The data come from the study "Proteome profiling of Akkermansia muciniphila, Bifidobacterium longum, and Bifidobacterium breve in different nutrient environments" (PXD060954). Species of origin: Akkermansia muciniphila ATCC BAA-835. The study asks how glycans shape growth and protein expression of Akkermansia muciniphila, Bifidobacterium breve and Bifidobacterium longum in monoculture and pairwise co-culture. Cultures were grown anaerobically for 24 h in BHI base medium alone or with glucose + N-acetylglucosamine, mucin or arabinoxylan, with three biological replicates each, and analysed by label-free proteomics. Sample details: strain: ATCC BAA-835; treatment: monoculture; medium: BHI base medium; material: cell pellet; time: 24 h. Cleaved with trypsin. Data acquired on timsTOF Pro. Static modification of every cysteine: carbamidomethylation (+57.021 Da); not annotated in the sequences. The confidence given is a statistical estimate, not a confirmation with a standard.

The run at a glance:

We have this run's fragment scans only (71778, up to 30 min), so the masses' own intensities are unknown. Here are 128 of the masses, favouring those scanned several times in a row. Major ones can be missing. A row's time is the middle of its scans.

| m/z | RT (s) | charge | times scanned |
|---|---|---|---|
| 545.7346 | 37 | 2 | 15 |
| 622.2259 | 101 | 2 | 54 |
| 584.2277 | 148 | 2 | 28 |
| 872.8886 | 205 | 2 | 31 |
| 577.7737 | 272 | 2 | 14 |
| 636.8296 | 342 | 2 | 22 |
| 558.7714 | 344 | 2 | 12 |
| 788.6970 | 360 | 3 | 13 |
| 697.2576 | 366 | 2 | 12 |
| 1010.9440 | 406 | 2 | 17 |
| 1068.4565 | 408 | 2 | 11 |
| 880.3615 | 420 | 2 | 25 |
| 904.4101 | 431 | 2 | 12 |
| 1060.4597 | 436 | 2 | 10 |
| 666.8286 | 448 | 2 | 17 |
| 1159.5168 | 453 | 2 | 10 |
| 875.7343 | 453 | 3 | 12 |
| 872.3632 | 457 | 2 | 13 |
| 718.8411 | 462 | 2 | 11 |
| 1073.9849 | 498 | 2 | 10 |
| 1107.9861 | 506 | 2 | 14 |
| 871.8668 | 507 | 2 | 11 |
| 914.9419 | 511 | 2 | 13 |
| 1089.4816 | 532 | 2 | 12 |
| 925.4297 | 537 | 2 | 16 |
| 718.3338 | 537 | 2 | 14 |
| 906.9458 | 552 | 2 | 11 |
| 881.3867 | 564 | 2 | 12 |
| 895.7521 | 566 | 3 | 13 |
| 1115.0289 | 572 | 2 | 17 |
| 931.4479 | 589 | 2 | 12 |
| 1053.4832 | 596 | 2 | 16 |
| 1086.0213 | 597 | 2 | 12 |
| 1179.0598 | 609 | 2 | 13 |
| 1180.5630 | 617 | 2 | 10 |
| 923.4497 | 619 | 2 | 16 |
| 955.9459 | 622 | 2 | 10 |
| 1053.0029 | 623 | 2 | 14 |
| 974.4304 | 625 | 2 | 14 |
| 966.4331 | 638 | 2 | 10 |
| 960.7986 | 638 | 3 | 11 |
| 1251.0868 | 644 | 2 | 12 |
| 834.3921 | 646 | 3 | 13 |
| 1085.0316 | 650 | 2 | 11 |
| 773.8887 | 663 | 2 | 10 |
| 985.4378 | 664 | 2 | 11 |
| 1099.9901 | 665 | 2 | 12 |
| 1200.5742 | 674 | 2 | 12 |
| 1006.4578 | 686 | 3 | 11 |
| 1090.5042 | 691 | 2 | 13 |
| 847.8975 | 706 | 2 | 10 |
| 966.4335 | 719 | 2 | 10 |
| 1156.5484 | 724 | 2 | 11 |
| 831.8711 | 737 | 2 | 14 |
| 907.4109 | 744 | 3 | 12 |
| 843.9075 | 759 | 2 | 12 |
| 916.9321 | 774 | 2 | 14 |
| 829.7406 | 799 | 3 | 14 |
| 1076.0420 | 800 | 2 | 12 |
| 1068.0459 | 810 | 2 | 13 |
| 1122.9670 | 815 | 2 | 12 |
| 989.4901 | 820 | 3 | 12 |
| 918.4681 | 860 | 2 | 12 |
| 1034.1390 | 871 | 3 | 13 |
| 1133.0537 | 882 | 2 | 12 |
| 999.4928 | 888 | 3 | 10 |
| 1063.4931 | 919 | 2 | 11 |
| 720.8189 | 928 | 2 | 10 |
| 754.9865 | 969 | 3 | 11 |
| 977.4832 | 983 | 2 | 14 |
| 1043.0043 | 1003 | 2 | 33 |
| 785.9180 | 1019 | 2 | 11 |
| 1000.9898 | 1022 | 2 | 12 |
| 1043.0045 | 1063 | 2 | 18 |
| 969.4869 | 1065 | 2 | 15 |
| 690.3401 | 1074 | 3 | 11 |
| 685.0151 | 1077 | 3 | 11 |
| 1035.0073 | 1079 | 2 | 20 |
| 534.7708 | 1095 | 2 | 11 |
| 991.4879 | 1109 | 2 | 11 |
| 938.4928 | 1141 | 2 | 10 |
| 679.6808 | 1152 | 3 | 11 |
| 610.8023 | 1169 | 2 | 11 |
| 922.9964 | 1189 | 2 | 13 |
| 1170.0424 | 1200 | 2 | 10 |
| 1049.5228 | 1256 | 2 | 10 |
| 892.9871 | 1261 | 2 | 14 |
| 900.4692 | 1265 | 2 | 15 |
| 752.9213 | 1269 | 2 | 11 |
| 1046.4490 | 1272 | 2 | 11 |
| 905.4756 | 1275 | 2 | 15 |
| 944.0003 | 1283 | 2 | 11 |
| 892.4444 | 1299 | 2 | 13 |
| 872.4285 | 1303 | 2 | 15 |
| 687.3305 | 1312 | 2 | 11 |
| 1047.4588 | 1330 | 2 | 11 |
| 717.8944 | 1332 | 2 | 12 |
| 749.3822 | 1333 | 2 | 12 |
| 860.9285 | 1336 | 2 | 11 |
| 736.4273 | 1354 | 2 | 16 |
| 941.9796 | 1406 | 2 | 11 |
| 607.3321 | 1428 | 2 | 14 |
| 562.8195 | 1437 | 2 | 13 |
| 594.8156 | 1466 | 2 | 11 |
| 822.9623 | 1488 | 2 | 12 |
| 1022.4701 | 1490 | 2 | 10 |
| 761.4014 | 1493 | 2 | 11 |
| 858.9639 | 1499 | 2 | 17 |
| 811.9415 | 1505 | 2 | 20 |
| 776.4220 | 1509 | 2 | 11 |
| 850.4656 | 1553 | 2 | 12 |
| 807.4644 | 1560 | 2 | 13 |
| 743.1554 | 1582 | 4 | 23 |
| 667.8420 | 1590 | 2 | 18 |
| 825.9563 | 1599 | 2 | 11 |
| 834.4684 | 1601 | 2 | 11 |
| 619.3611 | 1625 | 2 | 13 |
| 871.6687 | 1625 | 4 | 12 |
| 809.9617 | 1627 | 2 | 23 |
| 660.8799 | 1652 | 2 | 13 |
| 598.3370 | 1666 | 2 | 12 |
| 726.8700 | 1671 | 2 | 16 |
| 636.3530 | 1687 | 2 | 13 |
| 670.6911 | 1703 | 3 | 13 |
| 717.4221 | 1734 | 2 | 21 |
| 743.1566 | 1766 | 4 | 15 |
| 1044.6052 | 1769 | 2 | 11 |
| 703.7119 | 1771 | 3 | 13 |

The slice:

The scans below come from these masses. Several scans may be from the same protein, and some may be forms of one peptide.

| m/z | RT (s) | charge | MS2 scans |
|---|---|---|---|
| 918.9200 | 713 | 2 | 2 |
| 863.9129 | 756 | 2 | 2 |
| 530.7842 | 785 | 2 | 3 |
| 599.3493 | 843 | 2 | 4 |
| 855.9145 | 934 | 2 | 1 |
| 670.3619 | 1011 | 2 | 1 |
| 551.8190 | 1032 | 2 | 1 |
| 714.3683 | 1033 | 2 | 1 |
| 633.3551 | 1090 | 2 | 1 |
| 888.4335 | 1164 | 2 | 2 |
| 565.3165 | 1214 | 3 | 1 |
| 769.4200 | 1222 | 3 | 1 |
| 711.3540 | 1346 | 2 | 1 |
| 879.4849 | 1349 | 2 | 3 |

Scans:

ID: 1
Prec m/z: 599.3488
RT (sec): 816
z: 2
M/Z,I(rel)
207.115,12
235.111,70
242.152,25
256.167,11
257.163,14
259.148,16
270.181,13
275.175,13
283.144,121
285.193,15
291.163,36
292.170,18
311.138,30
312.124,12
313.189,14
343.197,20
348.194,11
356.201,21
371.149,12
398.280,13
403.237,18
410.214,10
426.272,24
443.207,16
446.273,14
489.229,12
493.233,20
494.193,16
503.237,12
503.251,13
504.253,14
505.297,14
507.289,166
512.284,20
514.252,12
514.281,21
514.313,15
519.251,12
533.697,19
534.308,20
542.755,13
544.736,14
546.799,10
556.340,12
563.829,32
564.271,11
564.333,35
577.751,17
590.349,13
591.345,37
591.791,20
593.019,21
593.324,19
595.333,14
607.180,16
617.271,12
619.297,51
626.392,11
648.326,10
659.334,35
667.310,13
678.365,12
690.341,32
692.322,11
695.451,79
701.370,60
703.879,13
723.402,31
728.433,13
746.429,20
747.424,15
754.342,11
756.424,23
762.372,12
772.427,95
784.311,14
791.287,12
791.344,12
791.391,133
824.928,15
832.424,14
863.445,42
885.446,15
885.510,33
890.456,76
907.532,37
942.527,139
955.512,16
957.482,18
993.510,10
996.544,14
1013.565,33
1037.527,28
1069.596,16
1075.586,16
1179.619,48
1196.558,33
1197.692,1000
Candidate: ALAGLIRPDSGK
Match confidence: firm
Protein: ABC transporter related (Amuc_0055, B2ULB2)
Marked peaks: 291.163 [y3]; 503.251 [y5]; 659.334 [y6]; 772.427 [y7]; 885.510 [y8]; 942.527 [y9]; 1013.565 [y10]; 507.289 [y10++]; 563.829 [y11++]; 256.167 [b3]; 313.189 [b4]; 426.272 [b5]; 695.451 [b7]; 907.532 [b9]; 996.544 [y10-NH3]; 285.193 [a4]; 590.349 [precursor-H2O++]; 1197.692 [precursor]; 564.333 [y11++ isotope]

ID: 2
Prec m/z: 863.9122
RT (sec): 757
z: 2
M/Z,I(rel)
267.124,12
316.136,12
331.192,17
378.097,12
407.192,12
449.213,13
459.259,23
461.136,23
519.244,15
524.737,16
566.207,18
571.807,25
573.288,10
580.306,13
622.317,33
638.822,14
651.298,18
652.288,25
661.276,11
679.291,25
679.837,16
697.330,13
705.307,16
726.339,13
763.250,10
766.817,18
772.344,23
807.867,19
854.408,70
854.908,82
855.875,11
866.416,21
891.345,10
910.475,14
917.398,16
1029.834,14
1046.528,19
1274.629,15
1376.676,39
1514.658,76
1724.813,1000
Candidate: IVEM[Oxidation]SDAETIYQSPK
Match confidence: good
Protein: Oligopeptide/dipeptide ABC transporter, ATPase subunit (Amuc_1851, B2UN54)
Marked peaks: 331.192 [y3]; 459.259 [y4]; 622.317 [y5]; 1514.658 [y13]; 854.908 [precursor-H2O++]

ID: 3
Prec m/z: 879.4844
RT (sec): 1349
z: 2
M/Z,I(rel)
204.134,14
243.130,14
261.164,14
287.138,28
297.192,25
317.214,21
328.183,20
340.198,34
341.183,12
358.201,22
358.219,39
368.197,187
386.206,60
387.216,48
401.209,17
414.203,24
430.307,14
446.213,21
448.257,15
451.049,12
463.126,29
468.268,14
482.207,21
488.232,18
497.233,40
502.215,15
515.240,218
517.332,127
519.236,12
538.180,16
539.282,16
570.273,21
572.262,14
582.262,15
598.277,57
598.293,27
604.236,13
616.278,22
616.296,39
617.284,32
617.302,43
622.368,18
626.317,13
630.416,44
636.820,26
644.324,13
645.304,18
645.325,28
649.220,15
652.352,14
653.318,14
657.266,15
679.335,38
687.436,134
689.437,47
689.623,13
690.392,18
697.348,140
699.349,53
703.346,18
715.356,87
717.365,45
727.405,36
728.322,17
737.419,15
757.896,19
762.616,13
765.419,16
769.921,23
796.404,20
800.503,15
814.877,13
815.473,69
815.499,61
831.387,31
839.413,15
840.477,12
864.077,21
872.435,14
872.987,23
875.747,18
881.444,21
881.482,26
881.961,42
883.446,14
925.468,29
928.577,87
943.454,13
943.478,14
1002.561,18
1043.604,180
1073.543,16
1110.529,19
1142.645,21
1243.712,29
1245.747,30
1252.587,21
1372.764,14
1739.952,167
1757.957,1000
Candidate: AGGTVETVDLQGLSLLGK
Match confidence: firm
Protein: Nucleoside-diphosphate sugar epimerase (Amuc_0441, B2UNG7)
Marked peaks: 204.134 [y2]; 317.214 [y3]; 430.307 [y4]; 517.332 [y5]; 630.416 [y6]; 687.436 [y7]; 815.499 [y8]; 928.577 [y9]; 1043.604 [y10]; 1243.712 [y12]; 622.368 [y12++]; 1372.764 [y13]; 287.138 [b4]; 386.206 [b5]; 515.240 [b6]; 616.296 [b7]; 715.356 [b8]; 943.478 [b10]; 727.405 [y14-H2O++]; 368.197 [b5-H2O]; 497.233 [b6-H2O]; 598.277 [b7-H2O]; 697.348 [b8-H2O]; 925.468 [b10-H2O]; 1110.529 [b12-H2O]; 1757.957 [precursor]; 328.183 [VDL internal]

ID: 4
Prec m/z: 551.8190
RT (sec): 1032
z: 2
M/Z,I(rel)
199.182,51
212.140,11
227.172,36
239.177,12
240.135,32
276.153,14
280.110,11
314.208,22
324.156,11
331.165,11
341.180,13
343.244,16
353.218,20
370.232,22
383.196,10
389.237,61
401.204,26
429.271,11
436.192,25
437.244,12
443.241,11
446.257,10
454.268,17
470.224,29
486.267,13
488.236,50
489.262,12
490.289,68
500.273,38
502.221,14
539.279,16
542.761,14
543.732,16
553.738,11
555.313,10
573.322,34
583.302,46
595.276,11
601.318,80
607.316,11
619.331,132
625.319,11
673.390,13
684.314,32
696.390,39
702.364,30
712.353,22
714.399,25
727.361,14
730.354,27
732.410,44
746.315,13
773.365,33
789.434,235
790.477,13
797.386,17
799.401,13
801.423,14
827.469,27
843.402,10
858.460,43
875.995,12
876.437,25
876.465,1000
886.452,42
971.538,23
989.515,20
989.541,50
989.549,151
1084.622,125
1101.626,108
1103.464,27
Candidate: ILSGLETLEK
Match confidence: firm
Protein: Nucleoside-diphosphate sugar epimerase (Amuc_0441, B2UNG7)
Marked peaks: 276.153 [y2]; 389.237 [y3]; 490.289 [y4]; 619.331 [y5]; 732.410 [y6]; 789.434 [y7]; 876.465 [y8]; 989.549 [y9]; 227.172 [b2]; 314.208 [b3]; 714.399 [b7]; 601.318 [y5-H2O]; 858.460 [y8-H2O]; 971.538 [y9-H2O]; 486.267 [y9-H2O++]; 353.218 [b4-H2O]; 696.390 [b7-H2O]; 199.182 [a2]; 401.204 [GLET internal]

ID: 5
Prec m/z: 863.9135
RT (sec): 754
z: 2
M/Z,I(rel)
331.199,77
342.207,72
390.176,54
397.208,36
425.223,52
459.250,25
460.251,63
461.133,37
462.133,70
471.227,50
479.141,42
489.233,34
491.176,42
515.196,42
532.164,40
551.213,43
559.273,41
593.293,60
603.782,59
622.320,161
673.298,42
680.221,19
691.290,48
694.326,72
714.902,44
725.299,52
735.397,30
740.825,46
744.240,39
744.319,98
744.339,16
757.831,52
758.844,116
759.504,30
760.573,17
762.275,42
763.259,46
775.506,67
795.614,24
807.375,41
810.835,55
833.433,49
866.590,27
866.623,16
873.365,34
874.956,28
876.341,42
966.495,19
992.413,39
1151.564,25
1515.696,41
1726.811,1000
Same precursor as scan 2 and at about the same time. Recurring here: that scan's y3, y4 and y5.
Candidate: IVEM[Oxidation]SDAETIYQSPK
Match confidence: firm
Protein: Oligopeptide/dipeptide ABC transporter, ATPase subunit (Amuc_1851, B2UN54)
Marked peaks: 331.199 [y3]; 459.250 [y4]; 622.320 [y5]; 735.397 [y6]; 1151.564 [y10]; 757.831 [y13++]; 807.375 [y14++]; 342.207 [b3]; 489.233 [b4]; 691.290 [b6]; 992.413 [b9]; 471.227 [b4-H2O]; 673.298 [b6-H2O]; 744.319 [b7-H2O]; 873.365 [b8-H2O]; 1726.811 [precursor]; 479.141 [EM[Oxidation]SD internal]

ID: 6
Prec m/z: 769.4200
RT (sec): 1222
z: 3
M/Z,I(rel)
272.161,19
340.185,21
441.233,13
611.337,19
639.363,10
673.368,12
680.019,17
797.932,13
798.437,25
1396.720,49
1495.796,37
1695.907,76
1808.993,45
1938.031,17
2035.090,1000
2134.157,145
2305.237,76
Candidate: TAVPELTVVPVEETRPGWVAR
Match confidence: good
Protein: Nucleoside-diphosphate sugar epimerase (Amuc_0441, B2UNG7)
Marked peaks: 1396.720 [y12]; 1495.796 [y13]; 797.932 [y14++]; 1695.907 [y15]; 1808.993 [y16]; 1938.031 [y17]; 2035.090 [y18]; 2134.157 [y19]; 272.161 [b3]; 611.337 [b6]; 340.185 [PEL internal]; 441.233 [PELT internal]; 798.437 [y14++ isotope]

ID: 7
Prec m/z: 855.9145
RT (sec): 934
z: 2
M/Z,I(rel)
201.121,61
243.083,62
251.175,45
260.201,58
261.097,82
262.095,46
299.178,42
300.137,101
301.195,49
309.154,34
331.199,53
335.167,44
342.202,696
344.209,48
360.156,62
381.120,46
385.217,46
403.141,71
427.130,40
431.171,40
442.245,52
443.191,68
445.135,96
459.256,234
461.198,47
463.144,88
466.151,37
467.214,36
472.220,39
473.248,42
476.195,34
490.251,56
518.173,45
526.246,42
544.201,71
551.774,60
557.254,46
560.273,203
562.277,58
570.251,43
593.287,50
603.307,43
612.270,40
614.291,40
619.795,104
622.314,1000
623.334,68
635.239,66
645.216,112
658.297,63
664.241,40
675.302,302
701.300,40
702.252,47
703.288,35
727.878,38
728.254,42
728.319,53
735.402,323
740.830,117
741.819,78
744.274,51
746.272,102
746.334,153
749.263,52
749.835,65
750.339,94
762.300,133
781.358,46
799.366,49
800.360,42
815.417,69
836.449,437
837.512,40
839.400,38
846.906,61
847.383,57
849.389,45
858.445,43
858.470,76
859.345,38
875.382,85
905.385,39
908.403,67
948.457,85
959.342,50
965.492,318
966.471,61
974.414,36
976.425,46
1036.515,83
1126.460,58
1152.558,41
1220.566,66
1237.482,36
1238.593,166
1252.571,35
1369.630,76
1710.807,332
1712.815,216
Against scan 2, the neutral mass is about 16.00 Da lighter. The peaks in common include scan 2's y3, y4 and y5.
Candidate: IVEMSDAETIYQSPK
Match confidence: firm
Protein: Oligopeptide/dipeptide ABC transporter, ATPase subunit (Amuc_1851, B2UN54)
Marked peaks: 331.199 [y3]; 459.256 [y4]; 622.314 [y5]; 735.402 [y6]; 836.449 [y7]; 965.492 [y8]; 1036.515 [y9]; 1238.593 [y11]; 619.795 [y11++]; 1369.630 [y12]; 749.835 [y13++]; 799.366 [y14++]; 342.202 [b3]; 473.248 [b4]; 560.273 [b5]; 675.302 [b6]; 746.334 [b7]; 875.382 [b8]; 976.425 [b9]; 1252.571 [b11]; 948.457 [y8-NH3]; 1220.566 [y11-H2O]; 740.830 [y13-H2O++]; 728.319 [b7-H2O]; 847.383 [a8]; 846.906 [precursor-H2O++]; 360.156 [VEM internal]; 750.339 [y13++ isotope]

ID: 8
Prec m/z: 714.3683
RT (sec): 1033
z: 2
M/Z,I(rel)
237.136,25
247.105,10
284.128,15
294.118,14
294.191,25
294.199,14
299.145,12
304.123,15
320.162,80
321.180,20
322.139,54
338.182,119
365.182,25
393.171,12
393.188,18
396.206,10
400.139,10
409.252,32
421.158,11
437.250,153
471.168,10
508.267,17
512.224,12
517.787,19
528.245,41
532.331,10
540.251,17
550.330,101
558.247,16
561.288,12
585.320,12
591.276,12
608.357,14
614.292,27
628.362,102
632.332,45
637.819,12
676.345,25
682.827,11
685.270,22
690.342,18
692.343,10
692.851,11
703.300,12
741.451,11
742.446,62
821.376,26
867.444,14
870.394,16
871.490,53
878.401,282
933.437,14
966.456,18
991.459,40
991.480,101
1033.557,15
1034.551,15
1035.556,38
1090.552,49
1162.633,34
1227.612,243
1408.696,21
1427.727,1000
Candidate: SLHVLGMESLADR
Match confidence: firm
Protein: ABC transporter related (Amuc_0055, B2ULB2)
Marked peaks: 561.288 [y5]; 690.342 [y6]; 821.376 [y7]; 878.401 [y8]; 991.480 [y9]; 1090.552 [y10]; 1227.612 [y11]; 338.182 [b3]; 437.250 [b4]; 550.330 [b5]; 867.444 [b8]; 532.331 [b5-H2O]; 409.252 [a4]; 1427.727 [precursor]

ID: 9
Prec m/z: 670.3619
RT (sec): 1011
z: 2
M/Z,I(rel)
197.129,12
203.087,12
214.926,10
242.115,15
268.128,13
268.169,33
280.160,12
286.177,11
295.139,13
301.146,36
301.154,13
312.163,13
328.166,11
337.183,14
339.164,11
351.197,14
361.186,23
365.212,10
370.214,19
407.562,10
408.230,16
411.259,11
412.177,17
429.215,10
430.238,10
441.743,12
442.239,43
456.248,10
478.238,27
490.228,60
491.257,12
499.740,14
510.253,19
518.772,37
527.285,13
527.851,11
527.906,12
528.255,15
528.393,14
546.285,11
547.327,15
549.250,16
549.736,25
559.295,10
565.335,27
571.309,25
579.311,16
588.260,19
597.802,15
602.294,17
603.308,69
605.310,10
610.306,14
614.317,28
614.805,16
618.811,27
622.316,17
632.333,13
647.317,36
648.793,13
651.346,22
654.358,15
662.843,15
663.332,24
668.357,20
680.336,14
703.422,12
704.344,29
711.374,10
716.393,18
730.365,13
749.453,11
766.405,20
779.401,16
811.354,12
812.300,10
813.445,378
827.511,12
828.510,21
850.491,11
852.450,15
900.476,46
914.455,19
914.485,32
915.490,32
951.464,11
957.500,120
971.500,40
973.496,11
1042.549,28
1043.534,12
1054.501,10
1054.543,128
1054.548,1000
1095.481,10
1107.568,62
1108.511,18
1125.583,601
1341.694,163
Candidate: LTAPGSPLLEADR
Match confidence: firm
Protein: Nucleoside-diphosphate sugar epimerase (Amuc_0441, B2UNG7)
Marked peaks: 361.186 [y3]; 490.228 [y4]; 603.308 [y5]; 716.393 [y6]; 813.445 [y7]; 900.476 [y8]; 957.500 [y9]; 1054.548 [y10]; 1125.583 [y11]; 286.177 [b3]; 527.285 [b6]; 850.491 [b9]; 441.743 [y8-H2O++]; 518.772 [y10-H2O++]; 1107.568 [y11-H2O]; 605.310 [y12-NH3++]; 197.129 [b2-H2O]; 268.169 [b3-H2O]; 365.212 [b4-H2O]; 242.115 [PGS internal]; 339.164 [PGSP internal]; 411.259 [SPLL internal]; 565.335 [PGSPLL internal]

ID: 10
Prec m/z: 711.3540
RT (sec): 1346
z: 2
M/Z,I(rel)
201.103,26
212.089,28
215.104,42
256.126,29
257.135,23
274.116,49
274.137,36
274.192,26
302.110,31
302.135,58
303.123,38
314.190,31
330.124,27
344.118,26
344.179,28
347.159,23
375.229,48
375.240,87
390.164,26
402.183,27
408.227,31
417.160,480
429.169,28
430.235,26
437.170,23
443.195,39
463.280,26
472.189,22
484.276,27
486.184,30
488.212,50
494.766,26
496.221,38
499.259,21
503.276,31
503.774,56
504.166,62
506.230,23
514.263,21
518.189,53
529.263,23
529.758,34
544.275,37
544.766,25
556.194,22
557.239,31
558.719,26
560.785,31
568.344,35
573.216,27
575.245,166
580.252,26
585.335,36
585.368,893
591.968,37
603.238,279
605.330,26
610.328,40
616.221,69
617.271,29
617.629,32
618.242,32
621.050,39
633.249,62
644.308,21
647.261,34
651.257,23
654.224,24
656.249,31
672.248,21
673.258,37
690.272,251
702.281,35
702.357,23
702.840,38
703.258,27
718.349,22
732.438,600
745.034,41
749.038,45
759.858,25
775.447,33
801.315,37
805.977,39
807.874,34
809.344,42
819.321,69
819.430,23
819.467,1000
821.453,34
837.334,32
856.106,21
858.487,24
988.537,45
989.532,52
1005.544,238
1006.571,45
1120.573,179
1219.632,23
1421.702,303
Candidate: SDVDWSFPITVR
Match confidence: firm
Protein: ABC transporter related (Amuc_0055, B2ULB2)
Marked peaks: 375.240 [y3]; 585.368 [y5]; 732.438 [y6]; 819.467 [y7]; 1005.544 [y8]; 503.276 [y8++]; 1120.573 [y9]; 560.785 [y9++]; 1219.632 [y10]; 610.328 [y10++]; 302.135 [b3]; 417.160 [b4]; 603.238 [b5]; 690.272 [b6]; 837.334 [b7]; 568.344 [y5-NH3]; 988.537 [y8-NH3]; 494.766 [y8-NH3++]; 819.321 [b7-H2O]; 274.137 [a3]; 575.245 [a5]; 809.344 [a7]; 702.357 [precursor-H2O++]; 702.840 [precursor-NH3++]; 1421.702 [precursor]; 274.116 [WS internal]; 302.110 [DW internal]; 488.212 [VDWS internal]; 989.532 [y8-NH3 isotope]

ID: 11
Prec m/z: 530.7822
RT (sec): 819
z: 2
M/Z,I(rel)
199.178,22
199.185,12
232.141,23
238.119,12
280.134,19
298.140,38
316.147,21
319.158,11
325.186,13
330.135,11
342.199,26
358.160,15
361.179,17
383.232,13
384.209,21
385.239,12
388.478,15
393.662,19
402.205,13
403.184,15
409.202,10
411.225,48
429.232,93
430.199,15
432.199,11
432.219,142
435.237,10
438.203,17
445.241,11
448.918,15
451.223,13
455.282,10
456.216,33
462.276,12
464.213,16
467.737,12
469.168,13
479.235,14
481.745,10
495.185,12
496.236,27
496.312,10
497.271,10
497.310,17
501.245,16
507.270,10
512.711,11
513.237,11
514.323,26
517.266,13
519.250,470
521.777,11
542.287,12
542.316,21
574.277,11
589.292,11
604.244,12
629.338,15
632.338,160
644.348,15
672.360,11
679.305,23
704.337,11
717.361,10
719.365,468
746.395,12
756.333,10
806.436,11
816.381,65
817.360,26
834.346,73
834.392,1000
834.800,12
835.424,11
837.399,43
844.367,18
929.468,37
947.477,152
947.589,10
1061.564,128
Candidate: LLDSLSAEGR
Match confidence: firm
Protein: ABC transporter related (Amuc_0055, B2ULB2)
Marked peaks: 232.141 [y2]; 361.179 [y3]; 432.219 [y4]; 519.250 [y5]; 632.338 [y6]; 719.365 [y7]; 834.392 [y8]; 947.477 [y9]; 342.199 [b3]; 429.232 [b4]; 542.316 [b5]; 629.338 [b6]; 501.245 [y5-H2O]; 816.381 [y8-H2O]; 817.360 [y8-NH3]; 929.468 [y9-H2O]; 411.225 [b4-H2O]; 199.178 [a2]; 514.323 [a5]; 521.777 [precursor-H2O++]; 298.140 [LDS-H2O internal]; 316.147 [LDS internal]

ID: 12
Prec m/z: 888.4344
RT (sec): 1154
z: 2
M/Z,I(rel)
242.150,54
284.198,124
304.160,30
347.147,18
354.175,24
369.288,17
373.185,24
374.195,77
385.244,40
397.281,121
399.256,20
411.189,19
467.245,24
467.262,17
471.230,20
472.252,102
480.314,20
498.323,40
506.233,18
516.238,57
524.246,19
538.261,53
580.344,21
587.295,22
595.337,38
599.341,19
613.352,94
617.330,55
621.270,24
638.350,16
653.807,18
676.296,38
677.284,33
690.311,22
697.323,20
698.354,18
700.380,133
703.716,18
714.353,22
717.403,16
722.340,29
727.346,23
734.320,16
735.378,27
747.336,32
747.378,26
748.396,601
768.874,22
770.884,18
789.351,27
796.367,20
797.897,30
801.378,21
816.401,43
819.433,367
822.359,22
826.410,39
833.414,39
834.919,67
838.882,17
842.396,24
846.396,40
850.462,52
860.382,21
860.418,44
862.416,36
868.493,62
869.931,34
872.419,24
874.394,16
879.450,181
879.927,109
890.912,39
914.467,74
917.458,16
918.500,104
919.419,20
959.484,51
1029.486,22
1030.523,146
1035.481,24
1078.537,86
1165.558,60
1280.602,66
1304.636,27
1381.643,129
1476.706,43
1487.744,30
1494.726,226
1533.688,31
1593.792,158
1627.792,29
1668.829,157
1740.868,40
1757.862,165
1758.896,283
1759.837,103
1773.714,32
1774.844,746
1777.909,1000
Candidate: no confident match

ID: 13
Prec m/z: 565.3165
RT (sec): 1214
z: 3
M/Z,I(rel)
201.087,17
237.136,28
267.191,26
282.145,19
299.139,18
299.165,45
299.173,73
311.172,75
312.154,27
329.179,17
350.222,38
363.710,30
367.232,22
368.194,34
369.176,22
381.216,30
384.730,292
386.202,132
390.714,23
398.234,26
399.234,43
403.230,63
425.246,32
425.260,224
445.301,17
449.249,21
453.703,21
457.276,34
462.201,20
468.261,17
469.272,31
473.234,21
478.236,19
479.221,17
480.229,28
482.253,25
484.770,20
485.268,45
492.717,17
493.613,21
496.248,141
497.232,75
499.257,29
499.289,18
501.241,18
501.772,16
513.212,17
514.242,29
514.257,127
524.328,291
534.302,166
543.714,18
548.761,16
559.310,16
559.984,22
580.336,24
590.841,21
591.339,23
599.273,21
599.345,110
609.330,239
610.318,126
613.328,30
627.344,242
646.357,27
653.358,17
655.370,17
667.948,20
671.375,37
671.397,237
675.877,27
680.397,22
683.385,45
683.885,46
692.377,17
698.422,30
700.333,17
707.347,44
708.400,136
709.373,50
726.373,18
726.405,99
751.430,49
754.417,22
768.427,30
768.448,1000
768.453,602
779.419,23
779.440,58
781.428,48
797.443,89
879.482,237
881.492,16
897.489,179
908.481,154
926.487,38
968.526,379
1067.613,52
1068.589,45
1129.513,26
Candidate: QSIGQIVAEPFVIHR
Match confidence: firm
Protein: Oligopeptide/dipeptide ABC transporter, ATPase subunit (Amuc_1851, B2UN54)
Marked peaks: 425.260 [y3]; 524.328 [y4]; 671.397 [y5]; 768.453 [y6]; 384.730 [y6++]; 897.489 [y7]; 449.249 [y7++]; 968.526 [y8]; 484.770 [y8++]; 1067.613 [y9]; 534.302 [y9++]; 590.841 [y10++]; 683.385 [y12++]; 329.179 [b3]; 386.202 [b4]; 514.257 [b5]; 627.344 [b6]; 726.405 [b7]; 797.443 [b8]; 926.487 [b9]; 751.430 [y6-NH3]; 879.482 [y7-H2O]; 646.357 [y11-NH3++]; 311.172 [b3-H2O]; 312.154 [b3-NH3]; 368.194 [b4-H2O]; 369.176 [b4-NH3]; 496.248 [b5-H2O]; 497.232 [b5-NH3]; 609.330 [b6-H2O]; 610.318 [b6-NH3]; 708.400 [b7-H2O]; 779.440 [b8-H2O]; 908.481 [b9-H2O]; 599.345 [a6]; 698.422 [a7]; 559.310 [precursor-H2O+++]; 201.087 [AE internal]; 457.276 [PFVI internal]; 473.234 [EPFV internal]; 591.339 [y10++ isotope]; 683.885 [y12++ isotope]

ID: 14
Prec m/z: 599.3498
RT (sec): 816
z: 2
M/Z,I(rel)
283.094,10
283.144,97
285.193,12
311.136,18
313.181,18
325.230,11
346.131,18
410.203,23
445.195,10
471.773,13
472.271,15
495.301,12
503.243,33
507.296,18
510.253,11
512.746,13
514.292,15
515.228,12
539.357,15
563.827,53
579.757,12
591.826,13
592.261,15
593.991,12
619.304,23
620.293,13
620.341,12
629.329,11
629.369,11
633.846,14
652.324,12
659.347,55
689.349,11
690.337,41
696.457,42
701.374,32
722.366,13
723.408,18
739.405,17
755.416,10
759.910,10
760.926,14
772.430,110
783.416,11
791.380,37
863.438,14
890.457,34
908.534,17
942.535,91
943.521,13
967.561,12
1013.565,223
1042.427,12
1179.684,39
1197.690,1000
Same precursor as scan 1 and at about the same time. Shared peaks include scan 1's b4, y5, y6, y7, y9, y10, y10++ and y11++.
Candidate: ALAGLIRPDSGK
Match confidence: firm
Protein: ABC transporter related (Amuc_0055, B2ULB2)
Marked peaks: 503.243 [y5]; 659.347 [y6]; 772.430 [y7]; 942.535 [y9]; 471.773 [y9++]; 1013.565 [y10]; 507.296 [y10++]; 563.827 [y11++]; 313.181 [b4]; 539.357 [b6]; 755.416 [y7-NH3]; 285.193 [a4]; 1197.690 [precursor]

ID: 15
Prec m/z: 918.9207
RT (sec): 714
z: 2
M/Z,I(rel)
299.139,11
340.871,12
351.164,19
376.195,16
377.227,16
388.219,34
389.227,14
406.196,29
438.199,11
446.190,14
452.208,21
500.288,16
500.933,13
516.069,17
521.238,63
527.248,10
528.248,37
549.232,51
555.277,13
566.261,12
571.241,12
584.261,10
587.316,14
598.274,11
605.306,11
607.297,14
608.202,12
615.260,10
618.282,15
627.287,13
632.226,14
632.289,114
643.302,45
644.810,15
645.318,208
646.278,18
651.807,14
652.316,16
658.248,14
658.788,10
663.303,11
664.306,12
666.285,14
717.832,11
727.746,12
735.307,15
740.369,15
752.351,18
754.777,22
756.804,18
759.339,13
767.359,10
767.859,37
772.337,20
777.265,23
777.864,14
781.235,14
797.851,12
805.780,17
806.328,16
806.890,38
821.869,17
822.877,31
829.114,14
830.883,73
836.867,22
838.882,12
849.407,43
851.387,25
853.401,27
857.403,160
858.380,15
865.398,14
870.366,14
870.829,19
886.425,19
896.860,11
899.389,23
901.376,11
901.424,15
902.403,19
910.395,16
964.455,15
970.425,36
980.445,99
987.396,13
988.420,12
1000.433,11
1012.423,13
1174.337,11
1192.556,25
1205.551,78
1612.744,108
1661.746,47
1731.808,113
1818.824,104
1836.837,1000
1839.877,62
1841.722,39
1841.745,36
Candidate: IRETYGMEPQPETQAS
Match confidence: good
Protein: ABC transporter related (Amuc_0055, B2ULB2)
Marked peaks: 406.196 [y4]; 632.289 [y6]; 857.403 [y8]; 500.288 [b4]; 980.445 [b8]; 1205.551 [b10]; 651.807 [b11++]; 830.883 [b14++]; 1731.808 [b15]; 615.260 [y6-NH3]; 643.302 [b11-NH3++]; 821.869 [b14-H2O++]; 910.395 [precursor-NH3++]; 1836.837 [precursor]; 527.248 [PETQA internal]

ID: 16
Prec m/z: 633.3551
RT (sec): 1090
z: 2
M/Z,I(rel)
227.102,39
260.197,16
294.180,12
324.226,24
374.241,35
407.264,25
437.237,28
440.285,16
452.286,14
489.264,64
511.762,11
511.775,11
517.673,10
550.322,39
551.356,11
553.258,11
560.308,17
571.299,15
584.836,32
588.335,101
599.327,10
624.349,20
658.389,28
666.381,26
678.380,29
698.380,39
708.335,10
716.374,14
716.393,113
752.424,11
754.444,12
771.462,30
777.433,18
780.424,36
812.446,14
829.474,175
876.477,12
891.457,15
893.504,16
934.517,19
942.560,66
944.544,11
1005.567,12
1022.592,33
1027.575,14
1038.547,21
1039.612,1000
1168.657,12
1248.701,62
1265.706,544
Candidate: PEPLLQVDNLK
Match confidence: firm
Protein: Oligopeptide/dipeptide ABC transporter, ATPase subunit (Amuc_1851, B2UN54)
Marked peaks: 260.197 [y2]; 374.241 [y3]; 489.264 [y4]; 588.335 [y5]; 716.393 [y6]; 829.474 [y7]; 942.560 [y8]; 1039.612 [y9]; 1168.657 [y10]; 584.836 [y10++]; 227.102 [b2]; 437.237 [b4]; 550.322 [b5]; 678.380 [b6]; 698.380 [y6-H2O]; 812.446 [y7-NH3]; 1022.592 [y9-NH3]; 624.349 [precursor-H2O++]; 1265.706 [precursor]; 324.226 [PLL internal]; 452.286 [PLLQ internal]; 551.356 [PLLQV internal]; 666.381 [PLLQVD internal]

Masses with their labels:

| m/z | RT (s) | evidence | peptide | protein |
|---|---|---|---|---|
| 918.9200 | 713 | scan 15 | IRETYGMEPQPETQAS | ABC transporter related (B2ULB2) |
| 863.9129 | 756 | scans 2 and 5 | IVEM[Oxidation]SDAETIYQSPK | Oligopeptide/dipeptide ABC transporter, ATPase subunit (B2UN54) |
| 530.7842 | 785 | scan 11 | LLDSLSAEGR | ABC transporter related (B2ULB2) |
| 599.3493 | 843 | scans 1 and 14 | ALAGLIRPDSGK | ABC transporter related (B2ULB2) |
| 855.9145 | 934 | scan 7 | IVEMSDAETIYQSPK | Oligopeptide/dipeptide ABC transporter, ATPase subunit (B2UN54) |
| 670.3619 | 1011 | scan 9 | LTAPGSPLLEADR | Nucleoside-diphosphate sugar epimerase (B2UNG7) |
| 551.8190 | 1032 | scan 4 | ILSGLETLEK | Nucleoside-diphosphate sugar epimerase (B2UNG7) |
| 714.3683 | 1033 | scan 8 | SLHVLGMESLADR | ABC transporter related (B2ULB2) |
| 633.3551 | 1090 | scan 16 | PEPLLQVDNLK | Oligopeptide/dipeptide ABC transporter, ATPase subunit (B2UN54) |
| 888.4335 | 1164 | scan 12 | unassigned | - |
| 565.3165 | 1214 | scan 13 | QSIGQIVAEPFVIHR | Oligopeptide/dipeptide ABC transporter, ATPase subunit (B2UN54) |
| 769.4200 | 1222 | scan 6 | TAVPELTVVPVEETRPGWVAR | Nucleoside-diphosphate sugar epimerase (B2UNG7) |
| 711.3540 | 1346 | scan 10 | SDVDWSFPITVR | ABC transporter related (B2ULB2) |
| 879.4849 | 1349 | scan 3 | AGGTVETVDLQGLSLLGK | Nucleoside-diphosphate sugar epimerase (B2UNG7) |

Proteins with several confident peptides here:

- Scans 1, 8, 10, 11, 14 and 15: 5 peptides of ABC transporter related (Amuc_0055, B2ULB2). These scans cover residues 71-82, 104-115, 143-155, 201-210 and 251-266 of its 266 residues.
- Scans 2, 5, 7, 13 and 16: 3 peptides of Oligopeptide/dipeptide ABC transporter, ATPase subunit (Amuc_1851, B2UN54). These scans cover residues 2-12, 110-124 and 234-248 of its 335 residues.
- Scans 3, 4, 6 and 9: 4 peptides of Nucleoside-diphosphate sugar epimerase (Amuc_0441, B2UNG7). These scans cover residues 28-45, 189-209, 253-262 and 279-291 of its 307 residues.